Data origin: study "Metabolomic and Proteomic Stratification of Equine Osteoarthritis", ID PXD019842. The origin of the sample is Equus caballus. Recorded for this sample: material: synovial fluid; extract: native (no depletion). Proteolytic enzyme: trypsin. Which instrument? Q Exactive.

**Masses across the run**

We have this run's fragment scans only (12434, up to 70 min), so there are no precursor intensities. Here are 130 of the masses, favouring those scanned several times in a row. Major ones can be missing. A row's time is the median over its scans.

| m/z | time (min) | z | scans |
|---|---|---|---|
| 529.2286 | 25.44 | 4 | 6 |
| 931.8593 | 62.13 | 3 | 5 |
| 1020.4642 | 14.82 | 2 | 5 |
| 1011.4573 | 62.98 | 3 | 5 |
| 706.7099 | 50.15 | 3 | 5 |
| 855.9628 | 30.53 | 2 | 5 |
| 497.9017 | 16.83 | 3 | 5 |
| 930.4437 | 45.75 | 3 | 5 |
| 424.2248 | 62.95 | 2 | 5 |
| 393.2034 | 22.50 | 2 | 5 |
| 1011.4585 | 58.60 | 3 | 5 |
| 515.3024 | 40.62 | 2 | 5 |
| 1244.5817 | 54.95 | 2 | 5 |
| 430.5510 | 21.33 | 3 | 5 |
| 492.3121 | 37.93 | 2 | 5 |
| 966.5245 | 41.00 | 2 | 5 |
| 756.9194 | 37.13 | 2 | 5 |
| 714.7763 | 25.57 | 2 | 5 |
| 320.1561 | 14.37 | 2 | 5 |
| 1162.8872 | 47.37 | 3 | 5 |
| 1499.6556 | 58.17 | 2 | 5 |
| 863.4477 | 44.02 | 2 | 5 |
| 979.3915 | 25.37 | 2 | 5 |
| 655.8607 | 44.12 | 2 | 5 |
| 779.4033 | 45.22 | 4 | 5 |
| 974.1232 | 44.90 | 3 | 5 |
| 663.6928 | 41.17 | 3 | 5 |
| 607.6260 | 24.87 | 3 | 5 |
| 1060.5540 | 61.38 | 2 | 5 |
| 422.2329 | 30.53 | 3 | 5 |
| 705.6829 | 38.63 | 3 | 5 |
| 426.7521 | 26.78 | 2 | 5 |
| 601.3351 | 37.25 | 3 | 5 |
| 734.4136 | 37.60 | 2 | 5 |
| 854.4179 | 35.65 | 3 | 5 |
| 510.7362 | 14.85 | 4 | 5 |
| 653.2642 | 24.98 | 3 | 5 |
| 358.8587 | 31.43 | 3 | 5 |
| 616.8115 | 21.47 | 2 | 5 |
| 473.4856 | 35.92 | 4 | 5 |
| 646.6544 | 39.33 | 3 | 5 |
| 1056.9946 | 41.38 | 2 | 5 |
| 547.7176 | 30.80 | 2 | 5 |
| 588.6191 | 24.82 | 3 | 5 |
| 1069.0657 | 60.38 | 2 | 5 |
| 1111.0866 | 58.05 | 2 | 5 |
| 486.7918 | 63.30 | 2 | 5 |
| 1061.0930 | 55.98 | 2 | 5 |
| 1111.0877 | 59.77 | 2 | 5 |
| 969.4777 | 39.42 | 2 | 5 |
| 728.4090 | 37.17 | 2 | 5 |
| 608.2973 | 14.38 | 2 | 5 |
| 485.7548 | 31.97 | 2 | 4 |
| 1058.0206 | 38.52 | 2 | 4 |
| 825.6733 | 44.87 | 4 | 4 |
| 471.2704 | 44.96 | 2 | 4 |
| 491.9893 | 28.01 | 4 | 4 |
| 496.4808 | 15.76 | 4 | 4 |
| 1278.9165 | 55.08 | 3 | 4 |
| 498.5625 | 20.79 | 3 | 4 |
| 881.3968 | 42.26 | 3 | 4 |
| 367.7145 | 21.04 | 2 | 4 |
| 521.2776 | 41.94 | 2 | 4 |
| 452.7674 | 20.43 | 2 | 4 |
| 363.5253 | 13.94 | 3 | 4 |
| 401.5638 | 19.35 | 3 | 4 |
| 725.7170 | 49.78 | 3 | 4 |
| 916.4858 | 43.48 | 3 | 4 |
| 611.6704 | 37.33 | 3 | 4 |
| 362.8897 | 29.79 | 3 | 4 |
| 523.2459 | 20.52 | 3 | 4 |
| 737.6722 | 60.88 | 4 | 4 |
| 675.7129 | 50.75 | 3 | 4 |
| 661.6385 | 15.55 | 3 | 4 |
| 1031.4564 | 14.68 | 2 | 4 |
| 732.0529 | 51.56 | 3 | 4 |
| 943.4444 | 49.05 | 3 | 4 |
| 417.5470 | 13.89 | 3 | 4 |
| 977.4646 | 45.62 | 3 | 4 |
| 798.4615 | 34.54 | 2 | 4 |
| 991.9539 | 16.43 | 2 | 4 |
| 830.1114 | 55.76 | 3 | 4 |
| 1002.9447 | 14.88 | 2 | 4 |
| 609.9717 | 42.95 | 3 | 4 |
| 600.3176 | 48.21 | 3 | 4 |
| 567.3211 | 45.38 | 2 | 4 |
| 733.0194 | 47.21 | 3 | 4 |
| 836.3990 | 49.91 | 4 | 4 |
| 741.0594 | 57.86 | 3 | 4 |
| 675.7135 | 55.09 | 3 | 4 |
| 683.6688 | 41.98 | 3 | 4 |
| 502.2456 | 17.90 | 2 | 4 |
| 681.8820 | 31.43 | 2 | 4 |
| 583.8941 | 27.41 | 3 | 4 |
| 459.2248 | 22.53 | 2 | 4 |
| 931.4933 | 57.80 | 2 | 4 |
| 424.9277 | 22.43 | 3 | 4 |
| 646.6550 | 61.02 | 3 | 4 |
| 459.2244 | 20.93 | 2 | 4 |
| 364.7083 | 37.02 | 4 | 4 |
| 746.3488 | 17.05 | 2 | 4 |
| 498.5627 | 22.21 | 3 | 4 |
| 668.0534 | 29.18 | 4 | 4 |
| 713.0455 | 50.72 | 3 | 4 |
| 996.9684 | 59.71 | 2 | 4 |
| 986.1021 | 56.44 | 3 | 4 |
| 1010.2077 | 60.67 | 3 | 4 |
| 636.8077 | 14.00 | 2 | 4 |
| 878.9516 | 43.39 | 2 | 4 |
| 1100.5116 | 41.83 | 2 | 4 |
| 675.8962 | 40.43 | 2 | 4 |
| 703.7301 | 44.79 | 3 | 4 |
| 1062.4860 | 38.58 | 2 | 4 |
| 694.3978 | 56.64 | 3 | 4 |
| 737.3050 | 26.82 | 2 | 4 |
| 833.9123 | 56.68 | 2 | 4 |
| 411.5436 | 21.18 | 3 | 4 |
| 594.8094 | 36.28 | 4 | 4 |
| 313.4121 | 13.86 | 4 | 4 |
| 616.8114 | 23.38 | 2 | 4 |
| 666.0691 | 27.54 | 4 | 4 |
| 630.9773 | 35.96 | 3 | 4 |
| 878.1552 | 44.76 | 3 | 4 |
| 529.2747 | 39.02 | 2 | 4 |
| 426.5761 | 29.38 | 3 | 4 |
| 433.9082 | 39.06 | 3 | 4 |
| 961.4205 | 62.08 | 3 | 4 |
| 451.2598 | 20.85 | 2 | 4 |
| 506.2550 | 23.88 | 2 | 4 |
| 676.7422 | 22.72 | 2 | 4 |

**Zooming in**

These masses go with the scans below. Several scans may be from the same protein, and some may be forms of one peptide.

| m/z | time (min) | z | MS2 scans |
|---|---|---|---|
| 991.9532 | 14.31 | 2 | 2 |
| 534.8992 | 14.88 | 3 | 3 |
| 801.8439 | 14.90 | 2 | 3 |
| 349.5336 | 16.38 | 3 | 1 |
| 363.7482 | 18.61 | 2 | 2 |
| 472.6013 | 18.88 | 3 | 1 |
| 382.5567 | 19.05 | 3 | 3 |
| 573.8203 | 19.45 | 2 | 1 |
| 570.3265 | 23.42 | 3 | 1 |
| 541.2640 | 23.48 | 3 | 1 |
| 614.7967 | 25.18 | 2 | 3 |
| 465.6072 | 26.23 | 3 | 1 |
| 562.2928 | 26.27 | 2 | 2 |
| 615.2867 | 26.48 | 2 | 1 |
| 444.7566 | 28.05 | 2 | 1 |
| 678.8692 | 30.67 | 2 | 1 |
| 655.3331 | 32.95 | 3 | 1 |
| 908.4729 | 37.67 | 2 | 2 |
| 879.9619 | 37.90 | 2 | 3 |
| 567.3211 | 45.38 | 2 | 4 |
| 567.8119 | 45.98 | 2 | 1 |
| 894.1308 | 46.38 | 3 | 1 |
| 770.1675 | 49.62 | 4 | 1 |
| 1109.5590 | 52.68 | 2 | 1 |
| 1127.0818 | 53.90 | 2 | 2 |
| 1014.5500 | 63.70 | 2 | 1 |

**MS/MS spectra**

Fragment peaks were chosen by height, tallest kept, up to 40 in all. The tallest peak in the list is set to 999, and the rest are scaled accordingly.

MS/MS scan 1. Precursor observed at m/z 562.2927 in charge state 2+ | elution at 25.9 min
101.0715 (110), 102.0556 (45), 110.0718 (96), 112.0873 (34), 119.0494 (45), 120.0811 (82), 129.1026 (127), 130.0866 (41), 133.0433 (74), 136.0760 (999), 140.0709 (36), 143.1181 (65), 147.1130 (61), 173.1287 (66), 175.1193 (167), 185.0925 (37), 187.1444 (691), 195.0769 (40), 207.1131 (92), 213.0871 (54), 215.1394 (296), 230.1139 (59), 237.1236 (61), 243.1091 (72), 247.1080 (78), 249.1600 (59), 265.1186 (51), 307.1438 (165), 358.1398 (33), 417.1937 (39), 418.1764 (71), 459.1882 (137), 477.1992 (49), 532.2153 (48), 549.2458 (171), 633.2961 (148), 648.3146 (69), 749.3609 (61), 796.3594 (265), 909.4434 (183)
Ions assigned: 175.1193 is y1, 633.2961 is y5, 796.3594 is y6, 909.4434 is y7, 215.1394 is b2, 187.1444 is a2, 237.1236 is int. YT-CO, 247.1080 is int. YT-H2O, 265.1186 is int. YT, 102.0556 is imm(E), 112.0873 is imm(R-NH3), 136.0760 is imm(Y)
Best match: TLIYTNNER
ID confidence: more likely than not, 75%
Other possibilities: other (less likely, 25%)

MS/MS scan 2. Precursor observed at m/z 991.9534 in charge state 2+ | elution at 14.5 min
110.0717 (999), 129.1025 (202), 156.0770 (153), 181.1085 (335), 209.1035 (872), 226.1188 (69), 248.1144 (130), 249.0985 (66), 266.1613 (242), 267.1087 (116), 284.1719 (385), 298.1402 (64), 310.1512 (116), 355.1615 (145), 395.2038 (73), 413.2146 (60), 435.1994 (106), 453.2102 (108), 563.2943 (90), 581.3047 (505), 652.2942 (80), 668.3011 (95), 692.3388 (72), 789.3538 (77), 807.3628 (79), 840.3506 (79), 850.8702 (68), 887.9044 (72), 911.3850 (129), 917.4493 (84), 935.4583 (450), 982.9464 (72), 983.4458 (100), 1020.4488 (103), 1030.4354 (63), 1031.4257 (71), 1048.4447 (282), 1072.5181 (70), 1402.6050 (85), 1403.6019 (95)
Ions assigned: 284.1719 is y2, 413.2146 is y3, 581.3047 is y5, 935.4583 is y8, 1072.5181 is y9, 887.9044 is y15²⁺, 209.1035 is b2, 310.1512 is b3, 668.3011 is b6, 911.3850 is b8, 1048.4447 is b9, 1402.6050 is b12, 129.1025 is y1-H2O, 266.1613 is y2-H2O, 395.2038 is y3-H2O, 563.2943 is y5-H2O, 692.3388 is y6-H2O, 917.4493 is y8-H2O, 1030.4354 is b9-H2O, 1031.4257 is b9-NH3, 181.1085 is a2, 1020.4488 is a9, 982.9464 is prec-H2O²⁺, 983.4458 is prec-NH3²⁺, 226.1188 is int. PQ, 249.0985 is int. EH-H2O, 267.1087 is int. EH, 298.1402 is int. EPA, 355.1615 is int. PQE, 435.1994 is int. PAEH, 652.2942 is int. PQEPAE, 110.0717 is imm(H), 1403.6019 is b12 iso1
Best match: HATKDDNEHPQEPAEHK
ID confidence: almost certain, 99%
Protein: Serpin family A member 1 (SERPINA1, F7CYP1)

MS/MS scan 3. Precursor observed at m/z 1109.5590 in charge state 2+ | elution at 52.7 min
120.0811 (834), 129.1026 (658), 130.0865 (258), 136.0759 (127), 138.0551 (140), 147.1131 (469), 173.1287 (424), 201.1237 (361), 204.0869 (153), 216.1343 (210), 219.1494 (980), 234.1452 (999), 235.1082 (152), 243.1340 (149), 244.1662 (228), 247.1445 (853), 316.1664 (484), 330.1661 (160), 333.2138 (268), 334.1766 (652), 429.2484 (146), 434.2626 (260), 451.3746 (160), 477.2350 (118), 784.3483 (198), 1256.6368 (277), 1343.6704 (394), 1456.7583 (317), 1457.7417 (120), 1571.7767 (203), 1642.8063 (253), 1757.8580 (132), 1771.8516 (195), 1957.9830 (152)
Ions assigned: 147.1131 is y1, 234.1452 is y2, 333.2138 is y3, 434.2626 is y4, 1256.6368 is y12, 1343.6704 is y13, 1456.7583 is y14, 1571.7767 is y15, 1642.8063 is y16, 1771.8516 is y17, 247.1445 is b2, 334.1766 is b3, 129.1026 is y1-H2O, 130.0865 is y1-NH3, 216.1343 is y2-H2O, 316.1664 is b3-H2O, 429.2484 is b4-H2O, 219.1494 is a2, 173.1287 is int. SL-CO, 201.1237 is int. SL, 235.1082 is int. FS, 243.1340 is int. LE, 330.1661 is int. SLE, 477.2350 is int. FSLE, 120.0811 is imm(F)
Best match: VFSLEADLSGIAEETSLTVSK with a sodium ion in place of a proton (+21.982 Da); the site is not settled
ID confidence: highly likely, 90%
Protein: Serpin family A member 1 (SERPINA1, F7CYP1)

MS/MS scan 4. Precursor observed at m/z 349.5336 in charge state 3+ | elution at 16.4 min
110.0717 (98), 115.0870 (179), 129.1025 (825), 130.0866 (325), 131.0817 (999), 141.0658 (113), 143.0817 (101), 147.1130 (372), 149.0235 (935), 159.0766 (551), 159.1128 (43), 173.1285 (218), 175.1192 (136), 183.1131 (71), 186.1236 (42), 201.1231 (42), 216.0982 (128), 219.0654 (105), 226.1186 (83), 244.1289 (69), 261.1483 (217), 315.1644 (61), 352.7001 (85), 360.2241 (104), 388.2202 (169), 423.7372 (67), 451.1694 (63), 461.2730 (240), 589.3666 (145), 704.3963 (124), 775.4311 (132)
Ions assigned: 147.1130 is y1, 360.2241 is y3, 461.2730 is y4, 589.3666 is y5, 704.3963 is y6, 352.7001 is y6²⁺, 775.4311 is y7, 388.2202 is y7²⁺, 423.7372 is y8²⁺, 201.1231 is b2, 129.1025 is y1-H2O, 130.0866 is y1-NH3, 183.1131 is b2-H2O, 173.1285 is a2, 315.1644 is int. ADK
Best match: LSAADKTNVK
ID confidence: almost certain, 99%
Protein: Hemoglobin subunit alpha (HBA, P01958) (or a close relative)

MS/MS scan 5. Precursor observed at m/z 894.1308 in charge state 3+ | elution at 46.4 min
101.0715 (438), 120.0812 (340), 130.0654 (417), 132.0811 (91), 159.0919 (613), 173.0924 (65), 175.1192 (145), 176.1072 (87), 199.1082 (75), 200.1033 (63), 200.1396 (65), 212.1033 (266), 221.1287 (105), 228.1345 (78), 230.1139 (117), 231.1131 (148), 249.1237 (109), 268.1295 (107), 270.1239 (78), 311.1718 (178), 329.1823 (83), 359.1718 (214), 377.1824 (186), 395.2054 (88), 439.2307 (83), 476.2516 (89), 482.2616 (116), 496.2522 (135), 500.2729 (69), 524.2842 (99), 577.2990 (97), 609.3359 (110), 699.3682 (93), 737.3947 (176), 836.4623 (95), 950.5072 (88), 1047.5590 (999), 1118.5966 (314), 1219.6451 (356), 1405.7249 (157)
Ions assigned: 175.1192 is y1, 395.2054 is y3, 496.2522 is y4, 609.3359 is y5, 737.3947 is y6, 836.4623 is y7, 950.5072 is y8, 1047.5590 is y9, 524.2842 is y9²⁺, 1118.5966 is y10, 1219.6451 is y11, 1405.7249 is y12, 249.1237 is b2, 377.1824 is b3, 476.2516 is b4, 577.2990 is b5, 231.1131 is b2-H2O, 359.1718 is b3-H2O, 221.1287 is a2, 173.0924 is int. TA, 199.1082 is int. TP, 200.1033 is int. AQ, 200.1396 is int. QV-CO, 212.1033 is int. PN, 228.1345 is int. QV, 230.1139 is int. TQ, 311.1718 is int. PNV, 329.1823 is int. TQV, 439.2307 is int. PNVQ, 500.2729 is int. PTSLT, 101.0715 is imm(Q), 120.0812 is imm(F), 159.0919 is imm(W)
Best match: FTQVTPTSLTAQWTAPNVQLTGYR
ID confidence: almost certain, 99%
Protein: Fibronectin (FN1, Q28377)

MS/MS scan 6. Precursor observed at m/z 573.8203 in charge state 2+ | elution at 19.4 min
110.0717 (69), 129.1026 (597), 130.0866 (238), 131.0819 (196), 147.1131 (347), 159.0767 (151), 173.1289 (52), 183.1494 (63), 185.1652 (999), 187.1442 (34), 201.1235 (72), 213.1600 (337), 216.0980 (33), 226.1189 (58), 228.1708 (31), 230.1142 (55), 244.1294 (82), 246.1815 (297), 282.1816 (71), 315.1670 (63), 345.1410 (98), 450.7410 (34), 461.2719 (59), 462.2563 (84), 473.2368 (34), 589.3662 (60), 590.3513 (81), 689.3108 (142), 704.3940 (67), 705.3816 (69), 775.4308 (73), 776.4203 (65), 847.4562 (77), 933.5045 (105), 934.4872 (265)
Ions assigned: 147.1131 is y1, 246.1815 is y2, 462.2563 is y4, 590.3513 is y5, 705.3816 is y6, 776.4203 is y7, 847.4562 is y8, 934.4872 is y9, 213.1600 is b2, 129.1026 is y1-H2O, 130.0866 is y1-NH3, 228.1708 is y2-H2O, 282.1816 is b3-H2O, 185.1652 is a2, 131.0819 is int. SA-CO, 159.0767 is int. SA, 173.1289 is int. LS-CO, 201.1235 is int. LS, 230.1142 is int. SAA, 244.1294 is int. DK, 315.1670 is int. ADK, 345.1410 is int. SAAD
Best match: VLSAADKTN(+0.98)VK
ID confidence: highly likely, 85%
Other possibilities: other (less likely, 15%)
Protein: Hemoglobin subunit alpha (HBA, P01958) (or a close relative)

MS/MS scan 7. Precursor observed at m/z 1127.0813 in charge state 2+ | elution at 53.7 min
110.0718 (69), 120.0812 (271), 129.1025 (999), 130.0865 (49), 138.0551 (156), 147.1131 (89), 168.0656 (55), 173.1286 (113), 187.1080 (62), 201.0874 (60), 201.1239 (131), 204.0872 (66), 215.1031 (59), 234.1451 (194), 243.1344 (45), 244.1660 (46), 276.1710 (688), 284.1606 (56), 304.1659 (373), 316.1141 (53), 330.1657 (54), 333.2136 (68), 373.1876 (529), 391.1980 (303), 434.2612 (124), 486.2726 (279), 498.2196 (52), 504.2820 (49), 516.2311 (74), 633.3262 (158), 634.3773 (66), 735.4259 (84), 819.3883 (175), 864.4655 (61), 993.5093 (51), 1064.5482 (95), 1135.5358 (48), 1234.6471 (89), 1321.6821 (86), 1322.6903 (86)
Against scan 3, this peptide measures about 35.04 Da heavier. The peaks in common include that scan's y1, y2, y3 and y4.
Ions assigned: 147.1131 is y1, 234.1451 is y2, 333.2136 is y3, 434.2612 is y4, 634.3773 is y6, 735.4259 is y7, 864.4655 is y8, 993.5093 is y9, 1064.5482 is y10, 1234.6471 is y12, 1321.6821 is y13, 304.1659 is b2, 391.1980 is b3, 504.2820 is b4, 633.3262 is b5, 819.3883 is b7, 130.0865 is y1-NH3, 373.1876 is b3-H2O, 486.2726 is b4-H2O, 129.1025 is a1, 276.1710 is a2, 173.1286 is int. SL-CO, 187.1080 is int. VS, 201.0874 is int. EA, 201.1239 is int. SL, 243.1344 is int. LE, 316.1141 is int. EAD, 330.1657 is int. SLE, 120.0812 is imm(F), 1322.6903 is y13 iso1
Best match: (+57.02)-VFSLEADLSGIAEETSLTVSK
ID confidence: more likely than not, 75%
Other possibilities: other (less likely, 25%)
Protein: Serpin family A member 1 (SERPINA1, F7CYP1), if the peptide is right

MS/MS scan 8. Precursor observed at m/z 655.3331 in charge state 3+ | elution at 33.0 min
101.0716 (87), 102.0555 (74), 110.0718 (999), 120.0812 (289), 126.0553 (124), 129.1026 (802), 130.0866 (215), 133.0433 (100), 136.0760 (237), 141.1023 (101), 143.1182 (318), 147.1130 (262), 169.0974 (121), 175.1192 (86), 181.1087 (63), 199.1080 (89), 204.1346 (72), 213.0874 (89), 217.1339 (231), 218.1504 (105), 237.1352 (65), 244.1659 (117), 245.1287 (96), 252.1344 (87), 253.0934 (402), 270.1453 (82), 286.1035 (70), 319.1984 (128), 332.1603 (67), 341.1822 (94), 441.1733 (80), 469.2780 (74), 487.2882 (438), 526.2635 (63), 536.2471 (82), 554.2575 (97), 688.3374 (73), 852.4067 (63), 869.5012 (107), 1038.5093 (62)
Ions assigned: 147.1130 is y1, 218.1504 is y2, 319.1984 is y3, 487.2882 is y5, 852.4067 is y8, 1038.5093 is y10, 253.0934 is b2, 441.1733 is b4, 554.2575 is b5, 129.1026 is y1-H2O, 130.0866 is y1-NH3, 469.2780 is y5-H2O, 536.2471 is b5-H2O, 526.2635 is a5, 141.1023 is int. PA-CO, 169.0974 is int. PA, 213.0874 is int. DP, 217.1339 is int. PF-CO, 245.1287 is int. PF, 252.1344 is int. PAT-H2O, 270.1453 is int. PAT, 332.1603 is int. PFS, 341.1822 is int. PATA, 110.0718 is imm(H), 120.0812 is imm(F), 136.0760 is imm(Y)
Best match: HDTSLKPFSVSYDPATAK
ID confidence: almost certain, 99%
Protein: Carbonic anhydrase 1 (CA1, P00917)

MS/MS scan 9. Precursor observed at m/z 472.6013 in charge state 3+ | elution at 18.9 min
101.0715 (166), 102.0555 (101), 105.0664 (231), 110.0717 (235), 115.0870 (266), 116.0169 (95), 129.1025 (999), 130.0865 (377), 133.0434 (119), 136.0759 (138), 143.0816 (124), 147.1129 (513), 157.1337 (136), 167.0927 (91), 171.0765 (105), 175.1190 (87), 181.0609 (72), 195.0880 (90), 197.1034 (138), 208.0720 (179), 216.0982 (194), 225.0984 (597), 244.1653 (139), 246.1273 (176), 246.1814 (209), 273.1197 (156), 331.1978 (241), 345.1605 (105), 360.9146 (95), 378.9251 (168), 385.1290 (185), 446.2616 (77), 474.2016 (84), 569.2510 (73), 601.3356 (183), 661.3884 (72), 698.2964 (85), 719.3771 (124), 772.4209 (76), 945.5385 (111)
Ions assigned: 147.1129 is y1, 331.1978 is y3, 661.3884 is y6, 945.5385 is y9, 143.0816 is b2, 129.1025 is y1-H2O, 130.0865 is y1-NH3, 772.4209 is y7-NH3, 115.0870 is a2, 273.1197 is int. SQG, 101.0715 is imm(Q)
Best match: AAISQGVQTTKPSK
ID confidence: highly likely, 90%
Protein: Immmunoglobulin lambda light chain variable region (IGL, A0A0A1E6F3)

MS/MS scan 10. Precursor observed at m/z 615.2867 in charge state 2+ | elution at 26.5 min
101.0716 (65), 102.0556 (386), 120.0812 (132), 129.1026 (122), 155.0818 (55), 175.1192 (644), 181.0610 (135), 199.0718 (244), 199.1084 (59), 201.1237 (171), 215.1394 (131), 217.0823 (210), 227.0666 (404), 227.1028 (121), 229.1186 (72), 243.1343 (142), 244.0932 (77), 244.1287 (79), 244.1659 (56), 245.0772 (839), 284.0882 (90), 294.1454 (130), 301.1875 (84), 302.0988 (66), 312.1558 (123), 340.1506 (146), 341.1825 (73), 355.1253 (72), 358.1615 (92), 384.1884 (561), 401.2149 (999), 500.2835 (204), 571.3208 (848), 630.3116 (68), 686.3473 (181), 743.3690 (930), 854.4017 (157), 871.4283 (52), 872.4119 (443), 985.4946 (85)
Ions assigned: 175.1192 is y1, 401.2149 is y3, 500.2835 is y4, 571.3208 is y5, 686.3473 is y6, 743.3690 is y7, 872.4119 is y8, 985.4946 is y9, 245.0772 is b2, 358.1615 is b3, 384.1884 is y3-NH3, 854.4017 is y8-H2O, 227.0666 is b2-H2O, 340.1506 is b3-H2O, 102.0556 is a1, 217.0823 is a2, 199.1084 is int. PE-CO, 201.1237 is int. DL-CO, 215.1394 is int. LQ(+0.98)-CO, 227.1028 is int. PE, 229.1186 is int. DL, 243.1343 is int. LQ(+0.98), 244.0932 is int. GDA, 302.0988 is int. Q(+0.98)GD
Best match: EDLQ(+0.98)GDAVPER
ID confidence: almost certain, 99%
Protein: Serpin family A member 1 (SERPINA1, F7CYP1)

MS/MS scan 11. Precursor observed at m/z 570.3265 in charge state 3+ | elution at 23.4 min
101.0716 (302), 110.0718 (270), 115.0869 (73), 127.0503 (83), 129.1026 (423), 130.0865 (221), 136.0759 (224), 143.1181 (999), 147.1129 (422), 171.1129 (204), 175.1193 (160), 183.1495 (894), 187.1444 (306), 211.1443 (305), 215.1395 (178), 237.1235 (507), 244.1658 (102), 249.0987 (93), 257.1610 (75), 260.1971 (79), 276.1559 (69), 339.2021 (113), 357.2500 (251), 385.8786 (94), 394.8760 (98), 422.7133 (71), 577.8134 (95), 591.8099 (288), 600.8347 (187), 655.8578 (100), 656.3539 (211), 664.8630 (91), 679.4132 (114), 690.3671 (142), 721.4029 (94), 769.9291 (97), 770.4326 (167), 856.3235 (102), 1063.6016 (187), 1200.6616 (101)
Ions assigned: 147.1129 is y1, 260.1971 is y2, 357.2500 is y3, 679.4132 is y6, 1063.6016 is y9, 1200.6616 is y10, 600.8347 is y10²⁺, 664.8630 is y11²⁺, 721.4029 is y12²⁺, 769.9291 is y13²⁺, 171.1129 is b2, 129.1026 is y1-H2O, 130.0865 is y1-NH3, 656.3539 is y11-NH3²⁺, 143.1181 is a2, 183.1495 is int. PI-CO, 211.1443 is int. PI, 339.2021 is int. PIQ, 101.0716 is imm(Q), 110.0718 is imm(H), 770.4326 is y13²⁺ iso1
Best match: AVPIQHNNRPPQPLK
ID confidence: almost certain, 99%
Protein: Carbonic anhydrase 1 (CA1, P00917)

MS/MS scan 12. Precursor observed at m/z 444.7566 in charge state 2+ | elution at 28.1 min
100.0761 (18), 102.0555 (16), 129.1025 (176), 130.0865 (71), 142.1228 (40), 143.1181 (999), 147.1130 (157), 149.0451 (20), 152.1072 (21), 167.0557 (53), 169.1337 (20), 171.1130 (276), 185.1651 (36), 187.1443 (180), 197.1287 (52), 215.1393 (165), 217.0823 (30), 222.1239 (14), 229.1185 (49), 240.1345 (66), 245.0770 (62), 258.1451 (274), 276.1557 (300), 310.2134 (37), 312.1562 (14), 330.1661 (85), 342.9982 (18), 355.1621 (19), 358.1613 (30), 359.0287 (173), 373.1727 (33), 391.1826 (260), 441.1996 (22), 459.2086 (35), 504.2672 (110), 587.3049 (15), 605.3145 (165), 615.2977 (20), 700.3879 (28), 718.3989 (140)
Ions assigned: 147.1130 is y1, 276.1557 is y2, 391.1826 is y3, 504.2672 is y4, 605.3145 is y5, 718.3989 is y6, 171.1130 is b2, 129.1025 is y1-H2O, 130.0865 is y1-NH3, 258.1451 is y2-H2O, 373.1727 is y3-H2O, 587.3049 is y5-H2O, 700.3879 is y6-H2O, 143.1181 is a2, 187.1443 is int. LT-CO, 197.1287 is int. LT-H2O, 215.1393 is int. LT, 217.0823 is int. DE-CO, 229.1185 is int. ID, 245.0770 is int. DE, 312.1562 is int. TID-H2O, 330.1661 is int. TID, 358.1613 is int. IDE, 459.2086 is int. TIDE, 102.0555 is imm(E)
Best match: AVLTIDEK
ID confidence: almost certain, 99%
Protein: Serpin family A member 1 (SERPINA1, F7CYP1)

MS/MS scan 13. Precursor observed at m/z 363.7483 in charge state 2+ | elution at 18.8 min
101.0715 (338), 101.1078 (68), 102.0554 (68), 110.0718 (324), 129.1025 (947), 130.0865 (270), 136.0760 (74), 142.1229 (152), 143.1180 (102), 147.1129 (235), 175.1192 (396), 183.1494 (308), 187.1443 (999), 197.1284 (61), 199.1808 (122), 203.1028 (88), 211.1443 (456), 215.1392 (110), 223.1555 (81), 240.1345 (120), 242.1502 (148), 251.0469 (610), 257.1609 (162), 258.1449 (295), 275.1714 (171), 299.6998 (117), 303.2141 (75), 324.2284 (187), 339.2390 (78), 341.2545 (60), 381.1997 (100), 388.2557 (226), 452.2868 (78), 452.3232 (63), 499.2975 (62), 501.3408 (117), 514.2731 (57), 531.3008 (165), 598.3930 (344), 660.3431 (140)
Ions assigned: 147.1129 is y1, 275.1714 is y3, 388.2557 is y4, 211.1443 is b2, 339.2390 is b3, 452.3232 is b4, 129.1025 is y1-H2O, 130.0865 is y1-NH3, 257.1609 is y3-H2O, 258.1449 is y3-NH3, 183.1494 is a2, 242.1502 is int. LGA, 101.1078 is imm(K)
Best match: (+26.02)-ALKLGAK
ID confidence: highly likely, 85%
Other possibilities: other (less likely, 15%)
Protein: Argininosuccinate synthase (ASS1, A0A3Q2HRU5)

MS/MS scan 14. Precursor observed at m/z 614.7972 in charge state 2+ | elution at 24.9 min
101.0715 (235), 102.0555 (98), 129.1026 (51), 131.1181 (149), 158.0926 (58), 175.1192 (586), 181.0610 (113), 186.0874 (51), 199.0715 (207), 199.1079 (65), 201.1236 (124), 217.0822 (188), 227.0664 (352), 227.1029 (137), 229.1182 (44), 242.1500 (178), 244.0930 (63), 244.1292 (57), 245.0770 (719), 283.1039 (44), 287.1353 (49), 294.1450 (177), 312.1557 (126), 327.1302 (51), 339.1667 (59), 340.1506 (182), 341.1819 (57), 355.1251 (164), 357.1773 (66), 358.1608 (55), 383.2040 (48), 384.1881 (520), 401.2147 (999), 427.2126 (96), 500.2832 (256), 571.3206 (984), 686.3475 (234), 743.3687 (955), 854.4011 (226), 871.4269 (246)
Compared with scan 10, this peptide measures about 0.98 Da lighter. The peaks in common include that scan's b2, b3, y1, y3, y4, y5, y6 and y7. Shifted by that mass: scan 10's y8 to 871.4269.
Ions assigned: 175.1192 is y1, 401.2147 is y3, 500.2832 is y4, 571.3206 is y5, 686.3475 is y6, 743.3687 is y7, 871.4269 is y8, 245.0770 is b2, 358.1608 is b3, 158.0926 is y1-NH3, 287.1353 is y2-NH3, 383.2040 is y3-H2O, 384.1881 is y3-NH3, 854.4011 is y8-NH3, 427.2126 is y8-H2O²⁺, 227.0664 is b2-H2O, 340.1506 is b3-H2O, 102.0555 is a1, 217.0822 is a2, 186.0874 is int. QG, 199.1079 is int. PE-CO, 201.1236 is int. DL-CO, 227.1029 is int. PE, 229.1182 is int. DL, 242.1500 is int. LQ, 244.0930 is int. GDA, 357.1773 is int. DLQ, 101.0715 is imm(Q)
Best match: EDLQGDAVPER
ID confidence: almost certain, 99%
Protein: Serpin family A member 1 (SERPINA1, F7CYP1)

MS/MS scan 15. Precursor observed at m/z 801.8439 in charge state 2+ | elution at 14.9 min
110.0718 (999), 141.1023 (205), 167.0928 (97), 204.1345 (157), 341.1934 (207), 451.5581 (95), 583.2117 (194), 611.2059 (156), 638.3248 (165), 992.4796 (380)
Ions assigned: 341.1934 is y2, 638.3248 is y5, 992.4796 is y8, 611.2059 is b5, 583.2117 is a5, 110.0718 is imm(H)
Best match: DDNEHPQEPAEH(+57.02)K
ID confidence: less likely, 20%
Other possibilities: DDNEHPQEPAEHK(+57.02) (less likely, 20%); other (about even, 60%)
Positional isomers that this scan does not fully resolve.
Protein: Serpin family A member 1 (SERPINA1, F7CYP1), if the peptide is right

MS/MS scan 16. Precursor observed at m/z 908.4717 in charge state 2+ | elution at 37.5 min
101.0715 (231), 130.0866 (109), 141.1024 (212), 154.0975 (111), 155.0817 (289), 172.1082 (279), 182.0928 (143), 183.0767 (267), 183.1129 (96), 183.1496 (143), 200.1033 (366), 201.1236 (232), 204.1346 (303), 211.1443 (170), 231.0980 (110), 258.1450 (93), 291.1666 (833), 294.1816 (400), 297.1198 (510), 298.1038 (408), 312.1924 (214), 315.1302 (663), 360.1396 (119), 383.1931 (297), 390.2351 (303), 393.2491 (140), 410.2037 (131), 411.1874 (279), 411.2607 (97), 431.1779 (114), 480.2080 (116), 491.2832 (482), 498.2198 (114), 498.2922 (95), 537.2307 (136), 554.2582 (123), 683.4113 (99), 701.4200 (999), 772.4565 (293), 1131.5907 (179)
Ions assigned: no assignments
Best match: unidentified

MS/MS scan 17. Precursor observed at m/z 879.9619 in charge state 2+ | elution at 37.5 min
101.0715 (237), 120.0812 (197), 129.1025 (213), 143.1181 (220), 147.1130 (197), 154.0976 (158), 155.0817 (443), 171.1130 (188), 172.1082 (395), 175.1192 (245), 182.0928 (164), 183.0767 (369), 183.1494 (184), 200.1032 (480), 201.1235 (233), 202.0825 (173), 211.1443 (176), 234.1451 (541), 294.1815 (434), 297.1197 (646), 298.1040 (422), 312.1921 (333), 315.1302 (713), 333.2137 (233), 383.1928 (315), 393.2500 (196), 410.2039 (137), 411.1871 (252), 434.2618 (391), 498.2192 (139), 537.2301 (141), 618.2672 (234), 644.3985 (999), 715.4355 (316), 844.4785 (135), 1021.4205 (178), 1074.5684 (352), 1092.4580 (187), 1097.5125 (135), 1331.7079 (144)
Ions assigned: 147.1130 is y1, 234.1451 is y2, 333.2137 is y3, 434.2618 is y4, 644.3985 is y6, 715.4355 is y7, 844.4785 is y8, 1074.5684 is y10, 1331.7079 is y13, 200.1032 is b2, 315.1302 is b3, 129.1025 is y1-H2O, 182.0928 is b2-H2O, 183.0767 is b2-NH3, 297.1197 is b3-H2O, 298.1040 is b3-NH3, 410.2039 is b4-H2O, 411.1871 is b4-NH3, 498.2192 is b5-NH3, 1097.5125 is b11-H2O, 101.0715 is a1, 172.1082 is a2, 143.1181 is int. GI-CO, 171.1130 is int. GI, 183.1494 is int. PL-CO, 201.1235 is int. LS, 211.1443 is int. PL, 294.1815 is int. PLT-H2O, 312.1921 is int. PLT
Best match: QADLSGITEEAPLTVSK
ID confidence: almost certain, 99%
Protein: a variant or close relative of Serpin family A member 1 (SERPINA1, F7CYP1)

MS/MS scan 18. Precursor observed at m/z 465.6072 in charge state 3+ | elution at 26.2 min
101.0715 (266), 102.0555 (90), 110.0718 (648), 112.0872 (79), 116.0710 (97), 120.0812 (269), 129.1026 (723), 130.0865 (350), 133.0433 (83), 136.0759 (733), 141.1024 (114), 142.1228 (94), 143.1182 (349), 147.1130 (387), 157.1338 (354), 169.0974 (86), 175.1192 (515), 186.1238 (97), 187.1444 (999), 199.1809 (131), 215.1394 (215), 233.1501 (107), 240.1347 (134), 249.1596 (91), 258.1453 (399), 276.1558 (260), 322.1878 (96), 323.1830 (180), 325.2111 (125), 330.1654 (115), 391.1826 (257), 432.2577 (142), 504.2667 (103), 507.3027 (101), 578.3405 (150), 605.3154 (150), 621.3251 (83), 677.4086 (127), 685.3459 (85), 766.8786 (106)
Ions assigned: 147.1130 is y1, 276.1558 is y2, 391.1826 is y3, 504.2667 is y4, 605.3154 is y5, 322.1878 is b3, 507.3027 is b4, 578.3405 is b5, 677.4086 is b6, 129.1026 is y1-H2O, 130.0865 is y1-NH3, 258.1453 is y2-H2O, 157.1338 is a2, 330.1654 is int. TID, 102.0555 is imm(E), 110.0718 is imm(H)
Best match: ALHK(+57.02)AVLTIDEK
ID confidence: about even, 40%
Other possibilities: (+57.02)-ALHKAVLTIDEK (less likely, 20%); ALH(+57.02)KAVLTIDEK (less likely, 15%); other (less likely, 25%)
Positional isomers that this scan does not fully resolve.
Protein: Serpin family A member 1 (SERPINA1, F7CYP1), if the peptide is right

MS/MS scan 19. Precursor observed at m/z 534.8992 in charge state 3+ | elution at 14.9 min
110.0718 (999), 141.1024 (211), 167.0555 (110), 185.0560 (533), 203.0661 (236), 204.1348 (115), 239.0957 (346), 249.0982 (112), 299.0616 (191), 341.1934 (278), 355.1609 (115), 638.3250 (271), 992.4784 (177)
Ions assigned: 341.1934 is y2, 638.3250 is y5, 992.4784 is y8, 203.0661 is a2, 355.1609 is int. PQE, 110.0718 is imm(H)
Best match: DDNEHPQEPAEH(+57.02)K
ID confidence: less likely, 25%
Other possibilities: DDNEHPQEPAEHK(+57.02) (less likely, 15%); other (about even, 60%)
Positional isomers that this scan does not fully resolve.
Protein: Serpin family A member 1 (SERPINA1, F7CYP1), if the peptide is right

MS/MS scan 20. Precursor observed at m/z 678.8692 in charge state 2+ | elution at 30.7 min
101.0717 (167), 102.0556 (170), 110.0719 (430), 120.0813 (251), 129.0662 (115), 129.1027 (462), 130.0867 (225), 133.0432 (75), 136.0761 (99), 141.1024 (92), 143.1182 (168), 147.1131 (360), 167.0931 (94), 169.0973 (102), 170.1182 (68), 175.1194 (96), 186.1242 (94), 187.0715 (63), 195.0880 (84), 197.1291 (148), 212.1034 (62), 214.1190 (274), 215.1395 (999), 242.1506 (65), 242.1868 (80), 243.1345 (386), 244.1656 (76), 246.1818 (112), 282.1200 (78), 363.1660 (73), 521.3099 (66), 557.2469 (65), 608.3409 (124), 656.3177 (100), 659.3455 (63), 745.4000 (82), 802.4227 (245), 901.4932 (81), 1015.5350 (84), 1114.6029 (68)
Ions assigned: 147.1131 is y1, 246.1818 is y2, 521.3099 is y4, 608.3409 is y5, 745.4000 is y6, 802.4227 is y7, 901.4932 is y8, 1015.5350 is y9, 1114.6029 is y10, 243.1345 is b2, 129.1027 is y1-H2O, 130.0867 is y1-NH3, 102.0556 is a1, 215.1395 is a2, 167.0931 is int. GH-CO, 186.1242 is int. VN-CO, 195.0880 is int. GH, 214.1190 is int. VN, 282.1200 is int. GHS, 363.1660 is int. SFQ, 101.0717 is imm(Q), 110.0719 is imm(H), 120.0813 is imm(F)
Best match: EIVNVGHSFQVK
ID confidence: almost certain, 99%
Protein: Carbonic anhydrase 1 (CA1, P00917)

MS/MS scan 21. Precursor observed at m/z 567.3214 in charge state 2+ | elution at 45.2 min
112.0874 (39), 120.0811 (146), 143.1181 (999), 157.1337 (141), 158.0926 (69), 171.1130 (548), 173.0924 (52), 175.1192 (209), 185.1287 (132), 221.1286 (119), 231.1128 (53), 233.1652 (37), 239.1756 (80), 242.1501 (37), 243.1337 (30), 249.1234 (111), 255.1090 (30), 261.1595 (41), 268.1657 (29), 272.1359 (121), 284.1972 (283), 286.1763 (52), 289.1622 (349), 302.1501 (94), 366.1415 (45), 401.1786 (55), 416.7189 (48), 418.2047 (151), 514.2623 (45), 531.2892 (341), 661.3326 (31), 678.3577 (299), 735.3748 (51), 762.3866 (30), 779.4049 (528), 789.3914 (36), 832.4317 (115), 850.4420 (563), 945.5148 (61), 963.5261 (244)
Ions assigned: 175.1192 is y1, 289.1622 is y2, 418.2047 is y3, 531.2892 is y4, 678.3577 is y5, 779.4049 is y6, 850.4420 is y7, 963.5261 is y8, 171.1130 is b2, 284.1972 is b3, 158.0926 is y1-NH3, 272.1359 is y2-NH3, 401.1786 is y3-NH3, 514.2623 is y4-NH3, 661.3326 is y5-NH3, 832.4317 is y7-H2O, 416.7189 is y7-H2O²⁺, 945.5148 is y8-H2O, 143.1181 is a2, 157.1337 is int. LA-CO, 173.0924 is int. AT, 185.1287 is int. LA, 221.1286 is int. TF-CO, 231.1128 is int. TF-H2O, 233.1652 is int. FL-CO, 243.1337 is int. LE, 249.1234 is int. TF, 261.1595 is int. FL, 268.1657 is int. LAT-H2O, 286.1763 is int. LAT, 112.0874 is imm(R-NH3), 120.0811 is imm(F)
Best match: GILATFLENR
ID confidence: almost certain, 99%
Protein: Serpin family A member 1 (SERPINA1, F7CYP1)

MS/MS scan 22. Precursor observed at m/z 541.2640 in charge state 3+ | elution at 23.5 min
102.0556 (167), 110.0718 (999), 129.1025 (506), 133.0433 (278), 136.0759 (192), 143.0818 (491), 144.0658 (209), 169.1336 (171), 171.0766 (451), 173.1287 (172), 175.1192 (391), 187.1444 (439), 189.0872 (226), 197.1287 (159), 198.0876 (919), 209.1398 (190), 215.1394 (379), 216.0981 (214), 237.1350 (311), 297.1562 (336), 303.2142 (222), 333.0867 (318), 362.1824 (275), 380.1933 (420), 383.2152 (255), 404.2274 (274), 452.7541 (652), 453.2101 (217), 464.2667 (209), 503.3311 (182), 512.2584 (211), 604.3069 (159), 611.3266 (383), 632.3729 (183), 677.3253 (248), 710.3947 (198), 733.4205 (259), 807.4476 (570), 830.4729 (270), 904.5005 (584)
Ions assigned: 303.2142 is y2, 503.3311 is y4, 632.3729 is y5, 733.4205 is y6, 830.4729 is y7, 464.2667 is y8²⁺, 129.1025 is y1-H2O, 102.0556 is imm(E)
Best match: FDDTSEPPTETVRK
ID confidence: highly likely, 90%
Protein: Alpha-2-macroglobulin (A2M, Q7SIH1, Bos taurus), a common contaminant

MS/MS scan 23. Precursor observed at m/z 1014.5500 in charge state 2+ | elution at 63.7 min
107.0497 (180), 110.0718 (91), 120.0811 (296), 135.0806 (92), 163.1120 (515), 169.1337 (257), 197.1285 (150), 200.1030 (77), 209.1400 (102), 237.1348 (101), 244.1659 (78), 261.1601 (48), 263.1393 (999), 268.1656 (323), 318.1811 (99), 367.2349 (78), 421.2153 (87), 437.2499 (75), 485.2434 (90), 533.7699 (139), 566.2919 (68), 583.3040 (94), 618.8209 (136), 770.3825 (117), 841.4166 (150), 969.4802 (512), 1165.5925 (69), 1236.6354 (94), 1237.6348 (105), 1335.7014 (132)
Ions assigned: 263.1393 is y2, 237.1348 is b2, 437.2499 is b4, 566.2919 is b5, 770.3825 is b7, 841.4166 is b8, 969.4802 is b9, 485.2434 is b9²⁺, 533.7699 is b10²⁺, 1165.5925 is b11, 583.3040 is b11²⁺, 1236.6354 is b12, 618.8209 is b12²⁺, 1335.7014 is b13, 209.1400 is a2, 169.1337 is int. PV-CO, 197.1285 is int. PV, 200.1030 is int. AQ, 261.1601 is int. FL, 268.1656 is int. PVA, 318.1811 is int. AVF, 367.2349 is int. PVAV, 110.0718 is imm(H), 120.0811 is imm(F), 1237.6348 is b12 iso1
Best match: HVSLEGFAQPVAVFLGIPF
ID confidence: almost certain, 99%
Protein: Carboxylic ester hydrolase (LOC100050685, A0A9L0SFT5)

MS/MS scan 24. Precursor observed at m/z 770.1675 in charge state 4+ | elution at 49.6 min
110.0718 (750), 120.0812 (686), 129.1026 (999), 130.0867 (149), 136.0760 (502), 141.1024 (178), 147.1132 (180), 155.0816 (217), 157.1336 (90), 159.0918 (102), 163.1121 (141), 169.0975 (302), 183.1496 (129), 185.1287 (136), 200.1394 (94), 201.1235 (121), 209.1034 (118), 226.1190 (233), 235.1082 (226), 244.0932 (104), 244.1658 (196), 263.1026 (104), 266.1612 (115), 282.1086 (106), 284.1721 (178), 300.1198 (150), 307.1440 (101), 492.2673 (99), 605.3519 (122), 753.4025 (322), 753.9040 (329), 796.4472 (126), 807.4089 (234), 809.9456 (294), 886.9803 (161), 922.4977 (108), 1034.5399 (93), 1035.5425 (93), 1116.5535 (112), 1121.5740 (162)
Ions assigned: 147.1132 is y1, 284.1721 is y2, 492.2673 is y4, 605.3519 is y5, 807.4089 is y7, 1034.5399 is y9, 1121.5740 is y10, 753.4025 is b15²⁺, 809.9456 is b16²⁺, 886.9803 is b18²⁺, 922.4977 is b19²⁺, 129.1026 is y1-H2O, 130.0867 is y1-NH3, 266.1612 is y2-H2O, 226.1190 is int. PGA, 244.0932 is int. GDA, 110.0718 is imm(H), 753.9040 is b15²⁺ iso1, 1035.5425 is y9 iso1
Best match: KVGDALTLAVGHLDDLPGALSNLSDLHAHK
ID confidence: highly likely, 90%
Protein: Hemoglobin subunit alpha (HBA, P01958) (or a close relative)

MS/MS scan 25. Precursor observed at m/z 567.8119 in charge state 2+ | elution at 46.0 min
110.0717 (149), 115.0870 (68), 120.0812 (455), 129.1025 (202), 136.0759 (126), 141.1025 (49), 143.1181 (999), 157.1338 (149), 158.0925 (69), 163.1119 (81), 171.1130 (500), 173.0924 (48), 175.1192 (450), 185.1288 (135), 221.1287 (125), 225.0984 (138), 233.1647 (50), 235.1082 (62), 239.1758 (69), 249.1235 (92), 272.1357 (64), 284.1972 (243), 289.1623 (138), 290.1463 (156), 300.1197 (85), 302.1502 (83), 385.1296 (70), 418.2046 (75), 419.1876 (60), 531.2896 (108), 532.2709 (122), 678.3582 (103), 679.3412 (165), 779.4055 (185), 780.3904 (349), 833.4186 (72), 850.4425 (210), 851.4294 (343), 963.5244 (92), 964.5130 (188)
Relative to scan 21, this peptide measures about 0.98 Da heavier. Shared peaks include that scan's b2, b3 and y1. Moved by the same mass: scan 21's y2 to 290.1463, y3 to 419.1876, y4 to 532.2709, y5 to 679.3412, y6 to 780.3904.
Ions assigned: 175.1192 is y1, 290.1463 is y2, 419.1876 is y3, 532.2709 is y4, 679.3412 is y5, 780.3904 is y6, 851.4294 is y7, 964.5130 is y8, 171.1130 is b2, 284.1972 is b3, 158.0925 is y1-NH3, 272.1357 is y2-H2O, 833.4186 is y7-H2O, 143.1181 is a2, 157.1338 is int. LA-CO, 173.0924 is int. AT, 185.1288 is int. LA, 221.1287 is int. TF-CO, 249.1235 is int. TF, 120.0812 is imm(F)
Best match: GILATFLEN(+0.98)R
ID confidence: highly likely, 85%
Other possibilities: other (less likely, 15%)
Protein: Serpin family A member 1 (SERPINA1, F7CYP1)

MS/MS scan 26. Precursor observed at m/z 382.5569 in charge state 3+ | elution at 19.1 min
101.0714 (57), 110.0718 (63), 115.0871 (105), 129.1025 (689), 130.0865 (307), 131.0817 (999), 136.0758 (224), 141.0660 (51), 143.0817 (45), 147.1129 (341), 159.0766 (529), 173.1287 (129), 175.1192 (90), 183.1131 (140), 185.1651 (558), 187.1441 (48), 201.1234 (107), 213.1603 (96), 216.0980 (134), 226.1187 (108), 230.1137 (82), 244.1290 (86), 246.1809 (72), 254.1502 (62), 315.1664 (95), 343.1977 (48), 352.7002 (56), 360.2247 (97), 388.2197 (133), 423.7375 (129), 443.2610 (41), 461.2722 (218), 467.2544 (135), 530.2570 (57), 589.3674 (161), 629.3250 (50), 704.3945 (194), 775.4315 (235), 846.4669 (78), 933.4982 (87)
Against scan 6, the neutral mass is about 0.98 Da lighter. Recurring here: scan 6's b2, y1 and y2. Moved by the same mass: scan 6's y4 to 461.2722, y5 to 589.3674, y6 to 704.3945, y7 to 775.4315, y8 to 846.4669.
Ions assigned: 147.1129 is y1, 246.1809 is y2, 360.2247 is y3, 461.2722 is y4, 589.3674 is y5, 704.3945 is y6, 352.7002 is y6²⁺, 775.4315 is y7, 388.2197 is y7²⁺, 846.4669 is y8, 423.7375 is y8²⁺, 933.4982 is y9, 467.2544 is y9²⁺, 213.1603 is b2, 343.1977 is b7²⁺, 129.1025 is y1-H2O, 130.0865 is y1-NH3, 443.2610 is y4-H2O, 185.1651 is a2, 115.0871 is int. AA-CO, 131.0817 is int. SA-CO, 141.0660 is int. SA-H2O, 143.0817 is int. AA, 159.0766 is int. SA, 173.1287 is int. LS-CO, 183.1131 is int. LS-H2O, 201.1234 is int. LS, 216.0980 is int. TN, 230.1137 is int. SAA, 244.1290 is int. DK, 315.1664 is int. ADK
Best match: VLSAADKTNVK
ID confidence: almost certain, 99%
Protein: Hemoglobin subunit alpha (HBA, P01958) (or a close relative)

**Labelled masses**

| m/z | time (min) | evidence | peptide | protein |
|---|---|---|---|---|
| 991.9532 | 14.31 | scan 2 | HATKDDNEHPQEPAEHK | SERPINA1 |
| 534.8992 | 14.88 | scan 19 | DDNEHPQEPAEH(+57.02)K (only a guess) | SERPINA1, if the peptide is right |
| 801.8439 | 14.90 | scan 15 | DDNEHPQEPAEH(+57.02)K (only a guess) | SERPINA1, if the peptide is right |
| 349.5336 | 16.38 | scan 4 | LSAADKTNVK | HBA (or a close relative) |
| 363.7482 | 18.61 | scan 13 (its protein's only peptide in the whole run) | (+26.02)-ALKLGAK | ASS1 (rests on one peptide) |
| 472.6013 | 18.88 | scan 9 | AAISQGVQTTKPSK | IGL |
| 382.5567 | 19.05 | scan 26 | VLSAADKTNVK | HBA (or a close relative) |
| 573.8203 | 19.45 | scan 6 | VLSAADKTN(+0.98)VK | HBA (or a close relative) |
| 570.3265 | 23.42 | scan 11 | AVPIQHNNRPPQPLK | CA1 |
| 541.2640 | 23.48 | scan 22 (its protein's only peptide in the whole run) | FDDTSEPPTETVRK | A2M of Bos taurus, a contaminant (rests on one peptide) |
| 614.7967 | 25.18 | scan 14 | EDLQGDAVPER | SERPINA1 |
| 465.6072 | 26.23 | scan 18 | ALHK(+57.02)AVLTIDEK (only a guess) | SERPINA1, if the peptide is right |
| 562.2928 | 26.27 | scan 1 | TLIYTNNER (uncertain) | - |
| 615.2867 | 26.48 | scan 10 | EDLQ(+0.98)GDAVPER | SERPINA1 |
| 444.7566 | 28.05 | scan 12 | AVLTIDEK | SERPINA1 |
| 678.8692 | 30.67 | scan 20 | EIVNVGHSFQVK | CA1 |
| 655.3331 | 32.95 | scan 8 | HDTSLKPFSVSYDPATAK | CA1 |
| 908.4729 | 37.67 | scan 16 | unlabelled | - |
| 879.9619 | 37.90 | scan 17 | QADLSGITEEAPLTVSK | a variant or close relative of SERPINA1 |
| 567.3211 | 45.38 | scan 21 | GILATFLENR | SERPINA1 |
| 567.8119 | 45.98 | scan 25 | GILATFLEN(+0.98)R | SERPINA1 |
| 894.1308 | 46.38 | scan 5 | FTQVTPTSLTAQWTAPNVQLTGYR | FN1 |
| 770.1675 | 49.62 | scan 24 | KVGDALTLAVGHLDDLPGALSNLSDLHAHK | HBA (or a close relative) |
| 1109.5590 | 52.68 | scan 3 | VFSLEADLSGIAEETSLTVSK and a sodium ion in place of a proton (+21.982 Da), position not fixed by the fragments | SERPINA1 |
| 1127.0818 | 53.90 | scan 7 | (+57.02)-VFSLEADLSGIAEETSLTVSK (uncertain) | SERPINA1, if the peptide is right |
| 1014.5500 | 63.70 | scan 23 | HVSLEGFAQPVAVFLGIPF | Carboxylic ester hydrolase (A0A9L0SFT5) |

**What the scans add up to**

- Scans 2, 3, 10, 12, 14, 17, 21 and 25: 6 peptides of Serpin family A member 1 (SERPINA1, F7CYP1) or of its close relatives. Scans 7, 15, 18 and 19 may belong here too.
- Scans 4, 6, 24 and 26: 3 peptides of Hemoglobin subunit alpha (HBA, P01958). These scans cover residues 2-12 and 62-91 of its 142 residues.
- Scans 8, 11 and 20: 3 peptides of Carbonic anhydrase 1 (CA1, P00917). These scans cover residues 41-70 and 239-253 of its 261 residues.